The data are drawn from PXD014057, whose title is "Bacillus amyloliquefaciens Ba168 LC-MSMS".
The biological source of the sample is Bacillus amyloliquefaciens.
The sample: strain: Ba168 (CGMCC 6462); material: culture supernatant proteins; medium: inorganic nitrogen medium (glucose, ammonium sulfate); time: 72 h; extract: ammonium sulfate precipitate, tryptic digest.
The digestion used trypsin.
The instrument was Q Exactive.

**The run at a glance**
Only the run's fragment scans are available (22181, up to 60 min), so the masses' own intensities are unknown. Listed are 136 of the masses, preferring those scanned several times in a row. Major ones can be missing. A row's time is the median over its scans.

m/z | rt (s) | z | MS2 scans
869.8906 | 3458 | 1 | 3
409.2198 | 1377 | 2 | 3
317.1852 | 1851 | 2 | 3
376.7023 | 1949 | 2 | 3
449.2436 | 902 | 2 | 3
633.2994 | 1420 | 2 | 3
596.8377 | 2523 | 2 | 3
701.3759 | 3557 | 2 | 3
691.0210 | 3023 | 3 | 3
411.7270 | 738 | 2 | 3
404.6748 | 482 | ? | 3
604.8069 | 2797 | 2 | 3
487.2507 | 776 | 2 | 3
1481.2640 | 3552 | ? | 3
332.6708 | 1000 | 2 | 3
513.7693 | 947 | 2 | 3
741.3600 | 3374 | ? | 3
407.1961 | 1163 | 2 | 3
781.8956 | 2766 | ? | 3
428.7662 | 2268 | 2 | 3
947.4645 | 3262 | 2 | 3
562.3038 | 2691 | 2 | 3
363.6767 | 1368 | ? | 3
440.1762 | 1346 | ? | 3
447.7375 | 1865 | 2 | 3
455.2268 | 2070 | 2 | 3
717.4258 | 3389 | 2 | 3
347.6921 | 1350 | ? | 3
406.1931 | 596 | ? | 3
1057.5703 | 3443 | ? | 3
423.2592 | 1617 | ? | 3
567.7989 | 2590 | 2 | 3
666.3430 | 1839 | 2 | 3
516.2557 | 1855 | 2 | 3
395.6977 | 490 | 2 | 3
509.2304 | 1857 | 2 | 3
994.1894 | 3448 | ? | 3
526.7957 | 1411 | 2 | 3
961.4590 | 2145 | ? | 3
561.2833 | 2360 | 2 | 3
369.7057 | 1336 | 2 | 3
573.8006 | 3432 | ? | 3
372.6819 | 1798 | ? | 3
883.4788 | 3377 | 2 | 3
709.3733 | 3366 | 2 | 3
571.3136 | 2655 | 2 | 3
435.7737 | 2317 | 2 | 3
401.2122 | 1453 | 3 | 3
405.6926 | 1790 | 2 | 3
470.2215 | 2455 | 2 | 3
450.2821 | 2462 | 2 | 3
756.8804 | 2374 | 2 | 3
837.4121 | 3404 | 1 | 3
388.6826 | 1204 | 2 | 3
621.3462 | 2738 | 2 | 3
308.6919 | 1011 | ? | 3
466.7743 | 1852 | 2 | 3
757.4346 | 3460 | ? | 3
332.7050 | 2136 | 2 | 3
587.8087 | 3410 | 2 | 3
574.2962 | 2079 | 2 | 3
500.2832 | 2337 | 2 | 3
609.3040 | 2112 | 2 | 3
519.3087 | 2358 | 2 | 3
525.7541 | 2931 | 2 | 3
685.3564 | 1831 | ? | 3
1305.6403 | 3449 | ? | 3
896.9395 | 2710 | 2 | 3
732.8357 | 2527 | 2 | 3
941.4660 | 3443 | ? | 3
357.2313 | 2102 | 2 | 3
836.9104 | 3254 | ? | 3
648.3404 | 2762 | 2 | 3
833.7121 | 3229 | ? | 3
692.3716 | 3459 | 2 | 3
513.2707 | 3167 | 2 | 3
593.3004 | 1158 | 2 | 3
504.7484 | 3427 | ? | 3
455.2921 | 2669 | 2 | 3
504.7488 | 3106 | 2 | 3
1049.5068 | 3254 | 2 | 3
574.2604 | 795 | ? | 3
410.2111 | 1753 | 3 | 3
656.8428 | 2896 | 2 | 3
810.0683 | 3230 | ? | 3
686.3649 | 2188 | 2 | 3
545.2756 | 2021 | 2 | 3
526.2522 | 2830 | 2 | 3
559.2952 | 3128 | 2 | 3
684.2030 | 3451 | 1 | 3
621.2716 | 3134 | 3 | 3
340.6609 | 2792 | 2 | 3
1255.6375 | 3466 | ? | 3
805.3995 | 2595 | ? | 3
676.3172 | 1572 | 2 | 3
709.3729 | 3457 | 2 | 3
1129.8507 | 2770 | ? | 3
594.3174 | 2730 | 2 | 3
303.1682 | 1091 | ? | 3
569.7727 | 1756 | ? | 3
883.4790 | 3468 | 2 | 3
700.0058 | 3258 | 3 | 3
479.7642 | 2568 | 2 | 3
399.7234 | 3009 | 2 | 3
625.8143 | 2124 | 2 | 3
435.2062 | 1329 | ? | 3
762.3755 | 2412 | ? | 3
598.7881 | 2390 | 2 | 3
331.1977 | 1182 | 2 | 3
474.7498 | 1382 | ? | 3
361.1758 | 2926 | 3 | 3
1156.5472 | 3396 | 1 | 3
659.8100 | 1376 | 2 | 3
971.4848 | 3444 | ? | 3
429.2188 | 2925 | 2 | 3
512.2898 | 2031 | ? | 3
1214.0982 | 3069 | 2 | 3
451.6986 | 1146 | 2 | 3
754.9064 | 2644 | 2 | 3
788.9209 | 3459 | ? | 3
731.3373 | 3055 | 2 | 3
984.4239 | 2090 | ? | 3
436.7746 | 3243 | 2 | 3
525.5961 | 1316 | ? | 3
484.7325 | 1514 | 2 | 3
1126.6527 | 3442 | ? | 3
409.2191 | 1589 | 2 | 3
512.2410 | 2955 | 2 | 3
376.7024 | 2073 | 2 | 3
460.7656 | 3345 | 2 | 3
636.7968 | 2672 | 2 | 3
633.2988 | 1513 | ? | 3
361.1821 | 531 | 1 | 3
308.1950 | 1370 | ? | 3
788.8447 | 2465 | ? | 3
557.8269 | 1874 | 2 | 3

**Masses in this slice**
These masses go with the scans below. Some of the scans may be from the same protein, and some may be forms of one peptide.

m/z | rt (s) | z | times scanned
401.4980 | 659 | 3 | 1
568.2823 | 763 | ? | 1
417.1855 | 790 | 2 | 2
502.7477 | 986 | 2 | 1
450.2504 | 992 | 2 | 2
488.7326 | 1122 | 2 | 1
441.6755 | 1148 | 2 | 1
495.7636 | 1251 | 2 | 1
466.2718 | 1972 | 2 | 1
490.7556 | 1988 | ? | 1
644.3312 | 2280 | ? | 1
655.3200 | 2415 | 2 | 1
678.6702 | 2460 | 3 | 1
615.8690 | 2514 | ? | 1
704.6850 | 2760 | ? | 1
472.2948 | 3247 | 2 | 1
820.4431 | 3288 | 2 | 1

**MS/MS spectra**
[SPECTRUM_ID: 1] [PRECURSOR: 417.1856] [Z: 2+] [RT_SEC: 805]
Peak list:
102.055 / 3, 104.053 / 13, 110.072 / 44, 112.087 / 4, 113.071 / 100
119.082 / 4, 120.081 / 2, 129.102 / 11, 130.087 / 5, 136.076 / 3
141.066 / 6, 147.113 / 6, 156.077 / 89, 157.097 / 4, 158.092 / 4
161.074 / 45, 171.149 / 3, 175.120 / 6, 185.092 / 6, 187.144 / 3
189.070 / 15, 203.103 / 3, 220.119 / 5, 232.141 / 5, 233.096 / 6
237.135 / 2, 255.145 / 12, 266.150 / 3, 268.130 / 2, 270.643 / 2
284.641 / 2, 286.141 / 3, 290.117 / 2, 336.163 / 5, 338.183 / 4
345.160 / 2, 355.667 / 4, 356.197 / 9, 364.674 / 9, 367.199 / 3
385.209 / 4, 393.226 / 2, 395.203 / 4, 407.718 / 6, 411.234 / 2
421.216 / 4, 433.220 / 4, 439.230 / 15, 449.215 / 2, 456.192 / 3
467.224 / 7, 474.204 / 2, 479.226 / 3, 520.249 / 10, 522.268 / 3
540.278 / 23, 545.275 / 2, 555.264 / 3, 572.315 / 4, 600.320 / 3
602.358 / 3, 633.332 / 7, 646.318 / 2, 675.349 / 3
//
Peptide: unidentified

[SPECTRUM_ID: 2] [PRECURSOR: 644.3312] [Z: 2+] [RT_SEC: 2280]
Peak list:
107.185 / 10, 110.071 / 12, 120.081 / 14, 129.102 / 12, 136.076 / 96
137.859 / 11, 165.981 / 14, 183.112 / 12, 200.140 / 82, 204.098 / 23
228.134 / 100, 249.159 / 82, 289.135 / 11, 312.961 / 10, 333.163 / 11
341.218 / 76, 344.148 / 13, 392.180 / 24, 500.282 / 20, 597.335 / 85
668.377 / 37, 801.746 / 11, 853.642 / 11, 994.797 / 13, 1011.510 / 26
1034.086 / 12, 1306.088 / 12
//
Peptide: YIDIDAPPQQK
Estimated confidence: firm
Interpreted peaks: y4 (500.282) | y5 +P (597.335) | y6 +A (668.377) | y9 +DID (1011.510) | b3 +YID (392.180) | y1-H2O (129.102) | a2 (249.159) | Imm-Y (136.076)

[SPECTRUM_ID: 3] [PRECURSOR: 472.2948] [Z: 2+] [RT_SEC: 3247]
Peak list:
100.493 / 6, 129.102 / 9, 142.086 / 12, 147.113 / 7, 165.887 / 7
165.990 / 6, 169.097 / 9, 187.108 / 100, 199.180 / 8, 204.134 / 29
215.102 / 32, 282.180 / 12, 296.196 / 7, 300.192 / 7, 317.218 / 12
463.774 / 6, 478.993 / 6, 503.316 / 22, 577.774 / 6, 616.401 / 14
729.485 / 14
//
Peptide: DVILSVIGK
Estimated confidence: firm
Interpreted peaks: y1 +K (147.113) | y2 +G (204.134) | y3 +I (317.218) | y5 +SV (503.316) | y6 +L (616.401) | y7 +I (729.485) | b2 +DV (215.102) | y1-H2O (129.102) | a2 (187.108) | a3 (300.192)

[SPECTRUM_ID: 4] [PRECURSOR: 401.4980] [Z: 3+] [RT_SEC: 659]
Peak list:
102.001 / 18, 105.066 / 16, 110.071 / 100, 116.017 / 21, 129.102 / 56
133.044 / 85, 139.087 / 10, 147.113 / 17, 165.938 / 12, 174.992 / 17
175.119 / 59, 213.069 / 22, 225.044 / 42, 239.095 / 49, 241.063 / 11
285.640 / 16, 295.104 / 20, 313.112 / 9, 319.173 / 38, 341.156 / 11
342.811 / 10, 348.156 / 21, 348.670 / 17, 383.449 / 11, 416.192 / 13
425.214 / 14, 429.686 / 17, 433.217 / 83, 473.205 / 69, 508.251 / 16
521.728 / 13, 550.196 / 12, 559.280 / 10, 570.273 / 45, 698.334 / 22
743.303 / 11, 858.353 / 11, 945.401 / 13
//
Peptide: C[+57.0215]PSC[+57.0215]QHNGSR
Estimated confidence: firm
Interpreted peaks: y1 +R (175.119) | y3 +GS (319.173) | y4 +N (433.217) | y5 +H (570.273) | y5++ (285.640) | y6 +Q (698.334) | y7 +C[+57.0215] (858.353) | y7++ (429.686) | y8 +S (945.401) | y8++ (473.205) | y9++ +P (521.728) | y9+++ (348.156) | y4-NH3 (416.192) | y6-NH3++ (341.156) | a1 (133.044) | Imm-H (110.071)

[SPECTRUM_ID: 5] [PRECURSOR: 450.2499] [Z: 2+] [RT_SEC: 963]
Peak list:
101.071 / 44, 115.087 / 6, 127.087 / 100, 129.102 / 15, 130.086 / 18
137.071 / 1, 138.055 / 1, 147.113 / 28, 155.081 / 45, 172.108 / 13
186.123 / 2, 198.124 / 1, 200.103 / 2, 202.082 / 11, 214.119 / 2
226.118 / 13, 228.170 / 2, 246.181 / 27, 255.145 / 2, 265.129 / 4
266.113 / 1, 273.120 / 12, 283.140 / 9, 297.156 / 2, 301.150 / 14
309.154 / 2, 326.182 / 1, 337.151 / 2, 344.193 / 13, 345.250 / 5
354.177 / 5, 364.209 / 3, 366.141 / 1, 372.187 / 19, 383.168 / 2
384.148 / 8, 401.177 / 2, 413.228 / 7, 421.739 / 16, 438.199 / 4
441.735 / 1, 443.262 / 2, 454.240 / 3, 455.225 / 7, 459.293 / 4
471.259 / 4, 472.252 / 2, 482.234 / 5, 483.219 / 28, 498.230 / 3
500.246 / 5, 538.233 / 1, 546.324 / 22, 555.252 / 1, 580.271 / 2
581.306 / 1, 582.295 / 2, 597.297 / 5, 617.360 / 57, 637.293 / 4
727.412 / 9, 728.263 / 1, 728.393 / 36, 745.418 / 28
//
Peptide: GPQASNVVK
Estimated confidence: firm
Interpreted peaks: y1 +K (147.113) | y2 +V (246.181) | y3 +V (345.250) | y4 +N (459.293) | y5 +S (546.324) | y6 +A (617.360) | y7 +Q (745.418) | y8++ +P (421.739) | b2 +GP (155.081) | b3 +Q (283.140) | b4 +A (354.177) | b6 +SN (555.252) | y1-H2O (129.102) | y1-NH3 (130.086) | y2-H2O (228.170) | y7-H2O (727.412) | y7-NH3 (728.393) | y7-H2O++ (364.209) | y8-NH3++ (413.228) | b2-H2O (137.071) | b3-H2O (265.129) | b3-NH3 (266.113) | b4-NH3 (337.151) | b7-NH3 (637.293) | a2 (127.087) | a3 (255.145) | a4 (326.182) | prec-NH3++ (441.735) | internal QA-CO (172.108) | internal NV-CO (186.123) | internal PQ-CO (198.124) | internal QA (200.103) | internal SN (202.082) | internal NV (214.119) | internal PQ (226.118) | internal ASN (273.120) | internal PQA (297.156) | internal SNV (301.150) | internal ASNV (372.187) | internal QASN (401.177) | internal PQASN (498.230) | internal PQASNV (597.297) | Imm-Q (101.071)

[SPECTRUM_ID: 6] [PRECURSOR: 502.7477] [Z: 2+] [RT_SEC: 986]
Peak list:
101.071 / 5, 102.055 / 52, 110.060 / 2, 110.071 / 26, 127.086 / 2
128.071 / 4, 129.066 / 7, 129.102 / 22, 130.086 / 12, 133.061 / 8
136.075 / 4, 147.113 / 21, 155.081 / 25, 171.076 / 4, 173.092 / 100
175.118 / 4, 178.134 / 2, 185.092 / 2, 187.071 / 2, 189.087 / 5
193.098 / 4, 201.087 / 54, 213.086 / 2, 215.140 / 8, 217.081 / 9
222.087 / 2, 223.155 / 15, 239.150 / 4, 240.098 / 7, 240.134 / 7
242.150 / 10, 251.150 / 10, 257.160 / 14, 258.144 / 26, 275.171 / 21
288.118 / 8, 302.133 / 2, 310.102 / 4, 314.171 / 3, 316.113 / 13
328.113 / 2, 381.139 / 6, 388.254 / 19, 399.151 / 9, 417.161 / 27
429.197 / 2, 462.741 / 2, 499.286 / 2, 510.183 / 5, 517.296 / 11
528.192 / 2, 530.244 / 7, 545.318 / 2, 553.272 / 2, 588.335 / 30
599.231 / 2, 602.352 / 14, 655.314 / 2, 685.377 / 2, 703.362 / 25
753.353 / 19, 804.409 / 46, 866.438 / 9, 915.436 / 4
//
Peptide: AETDAEIQK
Estimated confidence: firm
Interpreted peaks: y1 +K (147.113) | y2 +Q (275.171) | y3 +I (388.254) | y4 +E (517.296) | y5 +A (588.335) | y6 +D (703.362) | y7 +T (804.409) | b2 +AE (201.087) | b3 +T (302.133) | b4 +D (417.161) | y1-H2O (129.102) | y1-NH3 (130.086) | y2-H2O (257.160) | y2-NH3 (258.144) | y4-H2O (499.286) | y8-H2O (915.436) | b4-H2O (399.151) | b6-H2O (599.231) | a2 (173.092) | internal DA (187.071) | internal TD-CO (189.087) | internal TD (217.081) | internal IQ (242.150) | internal TDA (288.118) | internal AEI (314.171) | internal DAE (316.113) | internal DAEI (429.197) | Imm-Q (101.071) | Imm-E (102.055)

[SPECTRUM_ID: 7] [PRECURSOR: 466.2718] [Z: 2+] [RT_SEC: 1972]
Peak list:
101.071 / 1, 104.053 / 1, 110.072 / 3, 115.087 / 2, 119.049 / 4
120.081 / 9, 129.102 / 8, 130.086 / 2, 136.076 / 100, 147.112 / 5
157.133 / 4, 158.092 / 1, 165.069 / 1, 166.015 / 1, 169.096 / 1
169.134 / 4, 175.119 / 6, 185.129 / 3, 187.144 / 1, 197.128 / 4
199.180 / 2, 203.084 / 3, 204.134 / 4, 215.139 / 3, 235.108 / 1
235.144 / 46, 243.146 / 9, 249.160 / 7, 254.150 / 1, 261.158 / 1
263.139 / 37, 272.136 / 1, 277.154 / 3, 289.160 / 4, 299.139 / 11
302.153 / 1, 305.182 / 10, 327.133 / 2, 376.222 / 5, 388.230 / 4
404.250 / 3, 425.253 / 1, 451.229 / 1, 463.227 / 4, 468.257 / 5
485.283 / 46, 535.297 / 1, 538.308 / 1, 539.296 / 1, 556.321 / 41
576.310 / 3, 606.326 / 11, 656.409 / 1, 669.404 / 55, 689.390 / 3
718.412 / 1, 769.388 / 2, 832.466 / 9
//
Peptide: VYIAPVGGR
Estimated confidence: firm
Interpreted peaks: y1 +R (175.119) | y3 +GG (289.160) | y4 +V (388.230) | y5 +P (485.283) | y5++ (243.146) | y6 +A (556.321) | y7 +I (669.404) | y8 +Y (832.466) | b2 +VY (263.139) | b3 +I (376.222) | y1-NH3 (158.092) | y3-NH3 (272.136) | y5-NH3 (468.257) | y6-NH3 (539.296) | a2 (235.144) | internal IA-CO (157.133) | internal AP (169.096) | internal PV-CO (169.134) | internal IA (185.129) | internal PV (197.128) | internal YI-CO (249.160) | internal PVG (254.150) | internal YI (277.154) | Imm-Y (136.076)
Likely interfering peptide: YYAMVTGK, charge 2, m/z 466.73; its peaks: y1 (147.112) | y2 (204.134) | y3 (305.182) | b2 (327.133) | y4 (404.250) | y6 (606.326) | y7 (769.388)

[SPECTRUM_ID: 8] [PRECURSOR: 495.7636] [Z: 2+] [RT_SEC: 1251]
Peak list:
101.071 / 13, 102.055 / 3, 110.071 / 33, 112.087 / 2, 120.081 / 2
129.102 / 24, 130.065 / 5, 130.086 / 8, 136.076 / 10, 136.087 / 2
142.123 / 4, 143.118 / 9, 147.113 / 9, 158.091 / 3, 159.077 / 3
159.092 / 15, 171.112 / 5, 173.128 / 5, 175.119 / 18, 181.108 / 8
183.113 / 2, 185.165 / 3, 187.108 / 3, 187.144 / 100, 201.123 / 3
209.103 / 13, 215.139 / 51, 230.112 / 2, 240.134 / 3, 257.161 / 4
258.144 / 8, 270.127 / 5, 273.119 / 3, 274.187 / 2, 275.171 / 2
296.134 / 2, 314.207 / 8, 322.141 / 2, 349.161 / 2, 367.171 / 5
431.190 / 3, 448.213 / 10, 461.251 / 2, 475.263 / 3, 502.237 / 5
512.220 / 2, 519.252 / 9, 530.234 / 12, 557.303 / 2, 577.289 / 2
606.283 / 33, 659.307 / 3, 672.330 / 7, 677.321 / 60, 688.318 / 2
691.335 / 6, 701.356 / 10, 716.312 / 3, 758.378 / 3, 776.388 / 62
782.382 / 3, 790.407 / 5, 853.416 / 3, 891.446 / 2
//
Peptide: TLVASAGTDR
Estimated confidence: firm
Interpreted peaks: y1 +R (175.119) | y4 +GTD (448.213) | y5 +A (519.252) | y6 +S (606.283) | y7 +A (677.321) | y8 +V (776.388) | b2 +TL (215.139) | b3 +V (314.207) | y1-NH3 (158.091) | y2-NH3 (273.119) | y4-NH3 (431.190) | y7-H2O (659.307) | y8-H2O (758.378) | a2 (187.144) | internal VA-CO (143.118) | internal AS (159.077) | internal VA (171.112) | internal ASA (230.112) | internal VAS-H2O (240.134) | internal VAS (258.144) | Imm-R-NH3 (112.087)

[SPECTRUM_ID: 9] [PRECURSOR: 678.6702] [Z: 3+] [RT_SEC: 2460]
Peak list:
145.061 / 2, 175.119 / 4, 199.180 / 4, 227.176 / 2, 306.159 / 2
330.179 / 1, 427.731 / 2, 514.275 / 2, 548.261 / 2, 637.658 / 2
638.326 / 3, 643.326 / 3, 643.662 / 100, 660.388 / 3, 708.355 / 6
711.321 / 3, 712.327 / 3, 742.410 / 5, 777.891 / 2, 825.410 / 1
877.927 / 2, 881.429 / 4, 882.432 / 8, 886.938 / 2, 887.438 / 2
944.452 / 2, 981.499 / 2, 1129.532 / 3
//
Peptide: none found

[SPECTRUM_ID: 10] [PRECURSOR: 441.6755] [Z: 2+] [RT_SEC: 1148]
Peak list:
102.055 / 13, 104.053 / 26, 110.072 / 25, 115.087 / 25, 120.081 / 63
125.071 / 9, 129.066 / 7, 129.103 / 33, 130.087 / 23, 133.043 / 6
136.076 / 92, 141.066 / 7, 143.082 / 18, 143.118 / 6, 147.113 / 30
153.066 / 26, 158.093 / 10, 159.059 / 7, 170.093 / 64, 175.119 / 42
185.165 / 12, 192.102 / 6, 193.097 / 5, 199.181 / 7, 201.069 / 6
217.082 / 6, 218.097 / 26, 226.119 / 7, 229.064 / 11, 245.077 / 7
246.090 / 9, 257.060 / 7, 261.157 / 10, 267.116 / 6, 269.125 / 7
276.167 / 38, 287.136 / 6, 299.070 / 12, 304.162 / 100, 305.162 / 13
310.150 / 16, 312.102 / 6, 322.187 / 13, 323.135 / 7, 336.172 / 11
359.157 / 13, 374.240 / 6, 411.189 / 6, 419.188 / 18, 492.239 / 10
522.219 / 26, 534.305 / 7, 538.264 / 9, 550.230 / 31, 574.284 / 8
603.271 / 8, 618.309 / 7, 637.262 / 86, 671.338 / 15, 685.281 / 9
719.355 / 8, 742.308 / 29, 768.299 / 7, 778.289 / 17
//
Peptide: NMSMDER
Estimated confidence: firm
Interpreted peaks: y1 +R (175.119) | y2 +E (304.162) | y3 +D (419.188) | y4 +M (550.230) | y5 +S (637.262) | y6 +M (768.299) | b2 +NM (246.090) | y1-NH3 (158.093) | y2-NH3 (287.136) | b2-NH3 (229.064) | a2 (218.097) | Imm-E (102.055) | Imm-M (104.053)

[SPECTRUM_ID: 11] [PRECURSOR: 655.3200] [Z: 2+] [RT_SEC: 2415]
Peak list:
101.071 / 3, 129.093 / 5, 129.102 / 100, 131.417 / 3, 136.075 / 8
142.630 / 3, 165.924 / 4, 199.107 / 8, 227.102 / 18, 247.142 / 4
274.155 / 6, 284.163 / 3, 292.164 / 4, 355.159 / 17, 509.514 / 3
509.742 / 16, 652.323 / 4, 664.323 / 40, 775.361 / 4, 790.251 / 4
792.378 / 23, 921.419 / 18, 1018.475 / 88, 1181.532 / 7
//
Peptide: KYPEQPFNMR
Estimated confidence: firm
Interpreted peaks: y5 (664.323) | y6 +Q (792.378) | y7 +E (921.419) | y8 +P (1018.475) | y8++ (509.742) | y9 +Y (1181.532) | b2 +KY (292.164) | y6-NH3 (775.361) | b2-H2O (274.155) | internal PE-CO (199.107) | internal PE (227.102) | internal PEQ (355.159) | Imm-Q (101.071) | Imm-Y (136.075)

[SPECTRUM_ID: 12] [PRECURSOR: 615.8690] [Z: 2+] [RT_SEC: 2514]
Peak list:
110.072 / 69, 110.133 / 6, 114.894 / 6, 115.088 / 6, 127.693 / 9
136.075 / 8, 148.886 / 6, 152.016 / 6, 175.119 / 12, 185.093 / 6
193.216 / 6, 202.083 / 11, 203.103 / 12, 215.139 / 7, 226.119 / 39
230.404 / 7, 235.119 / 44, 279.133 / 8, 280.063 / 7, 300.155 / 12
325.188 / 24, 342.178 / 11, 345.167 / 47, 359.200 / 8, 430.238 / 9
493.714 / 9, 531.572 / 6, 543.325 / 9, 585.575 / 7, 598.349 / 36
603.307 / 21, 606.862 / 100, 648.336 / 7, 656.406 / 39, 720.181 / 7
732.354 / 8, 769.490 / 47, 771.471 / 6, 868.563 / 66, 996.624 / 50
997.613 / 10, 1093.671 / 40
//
Peptide: HPQVIILAPSR
Estimated confidence: firm
Interpreted peaks: y1 +R (175.119) | y3 +PS (359.200) | y4 +A (430.238) | y5 +L (543.325) | y6 +I (656.406) | y7 +I (769.490) | y8 +V (868.563) | y9 +Q (996.624) | y10 +P (1093.671) | b2 +HP (235.119) | y3-NH3 (342.178) | b3-H2O (345.167) | prec-H2O++ (606.862) | internal PS (185.093) | internal PQ (226.119) | internal PQV (325.188) | Imm-H (110.072)

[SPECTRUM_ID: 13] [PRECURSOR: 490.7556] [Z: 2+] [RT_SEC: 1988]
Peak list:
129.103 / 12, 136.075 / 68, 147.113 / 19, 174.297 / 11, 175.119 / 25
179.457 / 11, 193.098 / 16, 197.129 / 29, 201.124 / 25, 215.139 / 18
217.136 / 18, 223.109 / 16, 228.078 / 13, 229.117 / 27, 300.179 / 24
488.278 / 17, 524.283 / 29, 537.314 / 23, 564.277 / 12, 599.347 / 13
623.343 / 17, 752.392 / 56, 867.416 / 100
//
Peptide: IDEVSYVR
Estimated confidence: good
Interpreted peaks: y1 +R (175.119) | y4 +SYV (524.283) | y5 +V (623.343) | y6 +E (752.392) | y7 +D (867.416) | b2 +ID (229.117) | a2 (201.124) | Imm-Y (136.075)

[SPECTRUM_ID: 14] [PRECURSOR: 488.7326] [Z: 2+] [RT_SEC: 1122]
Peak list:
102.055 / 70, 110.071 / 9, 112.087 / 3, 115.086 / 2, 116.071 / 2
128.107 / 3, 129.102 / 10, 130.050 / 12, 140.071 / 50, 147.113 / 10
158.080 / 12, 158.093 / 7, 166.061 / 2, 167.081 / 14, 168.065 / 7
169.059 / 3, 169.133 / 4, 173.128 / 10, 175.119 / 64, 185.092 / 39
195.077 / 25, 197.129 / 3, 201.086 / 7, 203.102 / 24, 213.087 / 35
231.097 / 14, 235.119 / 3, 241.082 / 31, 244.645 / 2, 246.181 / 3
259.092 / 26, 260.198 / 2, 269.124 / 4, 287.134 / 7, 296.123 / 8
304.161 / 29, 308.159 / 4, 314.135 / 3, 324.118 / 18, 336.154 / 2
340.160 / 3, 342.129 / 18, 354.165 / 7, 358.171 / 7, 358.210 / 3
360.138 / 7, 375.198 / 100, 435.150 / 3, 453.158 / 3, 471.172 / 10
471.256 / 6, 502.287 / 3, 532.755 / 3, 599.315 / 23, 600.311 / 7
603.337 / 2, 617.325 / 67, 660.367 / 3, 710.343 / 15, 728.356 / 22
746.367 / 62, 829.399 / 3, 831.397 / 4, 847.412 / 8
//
Peptide: ETEELAER
Estimated confidence: firm
Interpreted peaks: y1 +R (175.119) | y2 +E (304.161) | y3 +A (375.198) | y4++ +L (244.645) | y5 +E (617.325) | y6 +E (746.367) | y7 +T (847.412) | b2 +ET (231.097) | b3 +E (360.138) | y1-NH3 (158.093) | y2-NH3 (287.134) | y3-NH3 (358.171) | y4-NH3 (471.256) | y5-H2O (599.315) | y6-H2O (728.356) | y7-H2O (829.399) | b2-H2O (213.087) | b3-H2O (342.129) | b4-H2O (471.172) | a1 (102.055) | a2 (203.102) | internal AE (201.086) | internal EE-H2O (241.082) | internal EE (259.092) | Imm-R-NH3 (112.087)

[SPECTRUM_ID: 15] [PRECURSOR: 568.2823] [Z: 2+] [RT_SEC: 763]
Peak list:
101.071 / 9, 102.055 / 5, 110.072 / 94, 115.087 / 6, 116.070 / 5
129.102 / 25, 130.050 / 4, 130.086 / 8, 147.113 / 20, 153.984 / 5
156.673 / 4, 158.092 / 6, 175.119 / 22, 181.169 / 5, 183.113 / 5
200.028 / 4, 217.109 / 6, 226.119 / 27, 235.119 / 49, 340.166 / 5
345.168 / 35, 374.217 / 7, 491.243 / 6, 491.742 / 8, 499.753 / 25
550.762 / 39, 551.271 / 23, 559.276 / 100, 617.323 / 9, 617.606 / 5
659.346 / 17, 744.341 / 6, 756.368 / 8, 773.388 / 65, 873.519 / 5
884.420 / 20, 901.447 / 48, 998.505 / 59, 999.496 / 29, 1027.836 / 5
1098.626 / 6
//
Peptide: HPQNGVEAQR
Estimated confidence: firm
Interpreted peaks: y1 +R (175.119) | y3 +AQ (374.217) | y6 +GVE (659.346) | y7 +N (773.388) | y8 +Q (901.447) | y9 +P (998.505) | y9++ (499.753) | b2 +HP (235.119) | y1-NH3 (158.092) | y7-NH3 (756.368) | y8-NH3 (884.420) | y9-NH3++ (491.243) | b2-H2O (217.109) | b3-H2O (345.168) | b7-H2O (744.341) | prec-H2O++ (559.276) | internal PQ (226.119) | Imm-Q (101.071) | Imm-E (102.055) | Imm-H (110.072) | y9-NH3++ iso1 (491.742)

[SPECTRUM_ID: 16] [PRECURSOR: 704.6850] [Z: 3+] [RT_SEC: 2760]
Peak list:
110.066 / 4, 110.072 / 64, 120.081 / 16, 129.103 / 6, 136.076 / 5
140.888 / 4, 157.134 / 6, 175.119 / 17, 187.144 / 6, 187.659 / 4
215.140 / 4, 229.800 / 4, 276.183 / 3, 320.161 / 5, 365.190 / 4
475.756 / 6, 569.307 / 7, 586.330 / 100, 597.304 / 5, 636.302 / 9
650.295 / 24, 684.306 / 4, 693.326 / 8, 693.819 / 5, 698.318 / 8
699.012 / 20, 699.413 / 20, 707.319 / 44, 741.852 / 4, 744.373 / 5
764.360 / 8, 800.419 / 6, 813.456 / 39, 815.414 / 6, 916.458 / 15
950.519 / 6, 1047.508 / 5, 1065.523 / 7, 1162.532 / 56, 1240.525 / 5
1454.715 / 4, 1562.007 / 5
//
Peptide: RPQNTFATMDHNIPTVNR
Estimated confidence: firm
Interpreted peaks: y1 +R (175.119) | y5 (586.330) | y6 +I (699.413) | y7 +N (813.456) | y8 +H (950.519) | y8++ (475.756) | y9 +D (1065.523) | b5 (597.304) | b6 +F (744.373) | b7 +A (815.414) | b8 +T (916.458) | b9 +M (1047.508) | b10 +D (1162.532) | b11++ +H (650.295) | b12++ +N (707.319) | y5-NH3 (569.307) | b3-NH3 (365.190) | b12-H2O++ (698.318) | prec-NH3+++ (699.012) | internal TFA (320.161) | Imm-H (110.072) | Imm-F (120.081)

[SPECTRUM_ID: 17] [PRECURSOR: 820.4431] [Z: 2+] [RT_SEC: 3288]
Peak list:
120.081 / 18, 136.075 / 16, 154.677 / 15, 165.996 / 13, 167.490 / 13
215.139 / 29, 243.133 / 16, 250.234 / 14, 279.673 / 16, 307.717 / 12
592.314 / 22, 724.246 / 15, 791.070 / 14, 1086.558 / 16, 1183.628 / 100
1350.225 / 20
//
Peptide: EILTPGANDVWVVAR
Estimated confidence: tentative
Interpreted peaks: y10 (1086.558) | y11 +P (1183.628) | y11++ (592.314) | b2 +EI (243.133) | a2 (215.139)

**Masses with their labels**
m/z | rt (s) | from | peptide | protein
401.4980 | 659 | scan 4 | C[+57.0215]PSC[+57.0215]QHNGSR | nrdR
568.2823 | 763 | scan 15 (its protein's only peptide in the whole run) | HPQNGVEAQR | Formate dehydrogenase subunit alpha (A0AAP7N786) (rests on one peptide)
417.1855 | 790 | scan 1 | unlabelled | -
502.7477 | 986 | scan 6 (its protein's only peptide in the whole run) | AETDAEIQK | YhdX family protein (A0A9Q3LF01) (rests on one peptide)
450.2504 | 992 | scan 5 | GPQASNVVK | cspD
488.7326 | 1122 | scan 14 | ETEELAER | YuzD family protein (A0AAP3YI79)
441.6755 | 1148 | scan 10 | NMSMDER | leuC
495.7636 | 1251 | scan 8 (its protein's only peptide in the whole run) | TLVASAGTDR | ybaK (rests on one peptide)
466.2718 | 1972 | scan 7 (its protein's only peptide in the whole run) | VYIAPVGGR | Uncharacterized protein (A0AAP3YAQ5) (rests on one peptide)
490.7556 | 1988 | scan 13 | IDEVSYVR | nrdR
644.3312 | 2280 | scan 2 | YIDIDAPPQQK | YuzD family protein (A0AAP3YI79)
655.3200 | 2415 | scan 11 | KYPEQPFNMR | YuzD family protein (A0AAP3YI79)
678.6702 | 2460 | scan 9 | unlabelled | -
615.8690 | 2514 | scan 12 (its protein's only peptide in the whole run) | HPQVIILAPSR | RNA helicase (A0AAP7N5T6) (rests on one peptide)
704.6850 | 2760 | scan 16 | RPQNTFATMDHNIPTVNR | leuC
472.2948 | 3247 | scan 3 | DVILSVIGK | leuC
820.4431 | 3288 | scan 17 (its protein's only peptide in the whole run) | EILTPGANDVWVVAR (uncertain) | rimM, if the peptide is right (rests on one peptide)

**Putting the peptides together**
- Scans 2, 11 and 14: 3 peptides of YuzD family protein (PV946_18035, A0AAP3YI79). These scans cover residues 39-67 of its 108 residues.
- Scans 3, 10 and 16: 3 peptides of 3-isopropylmalate dehydratase large subunit (leuC, A0AAP7N5A1). These scans cover residues 54-71, 182-190 and 210-216 of its 472 residues.
- Scans 4 and 13: 2 peptides of Transcriptional repressor NrdR (nrdR, A0A0D7XXT3). These scans cover residues 3-12 and 119-126 of its 152 residues.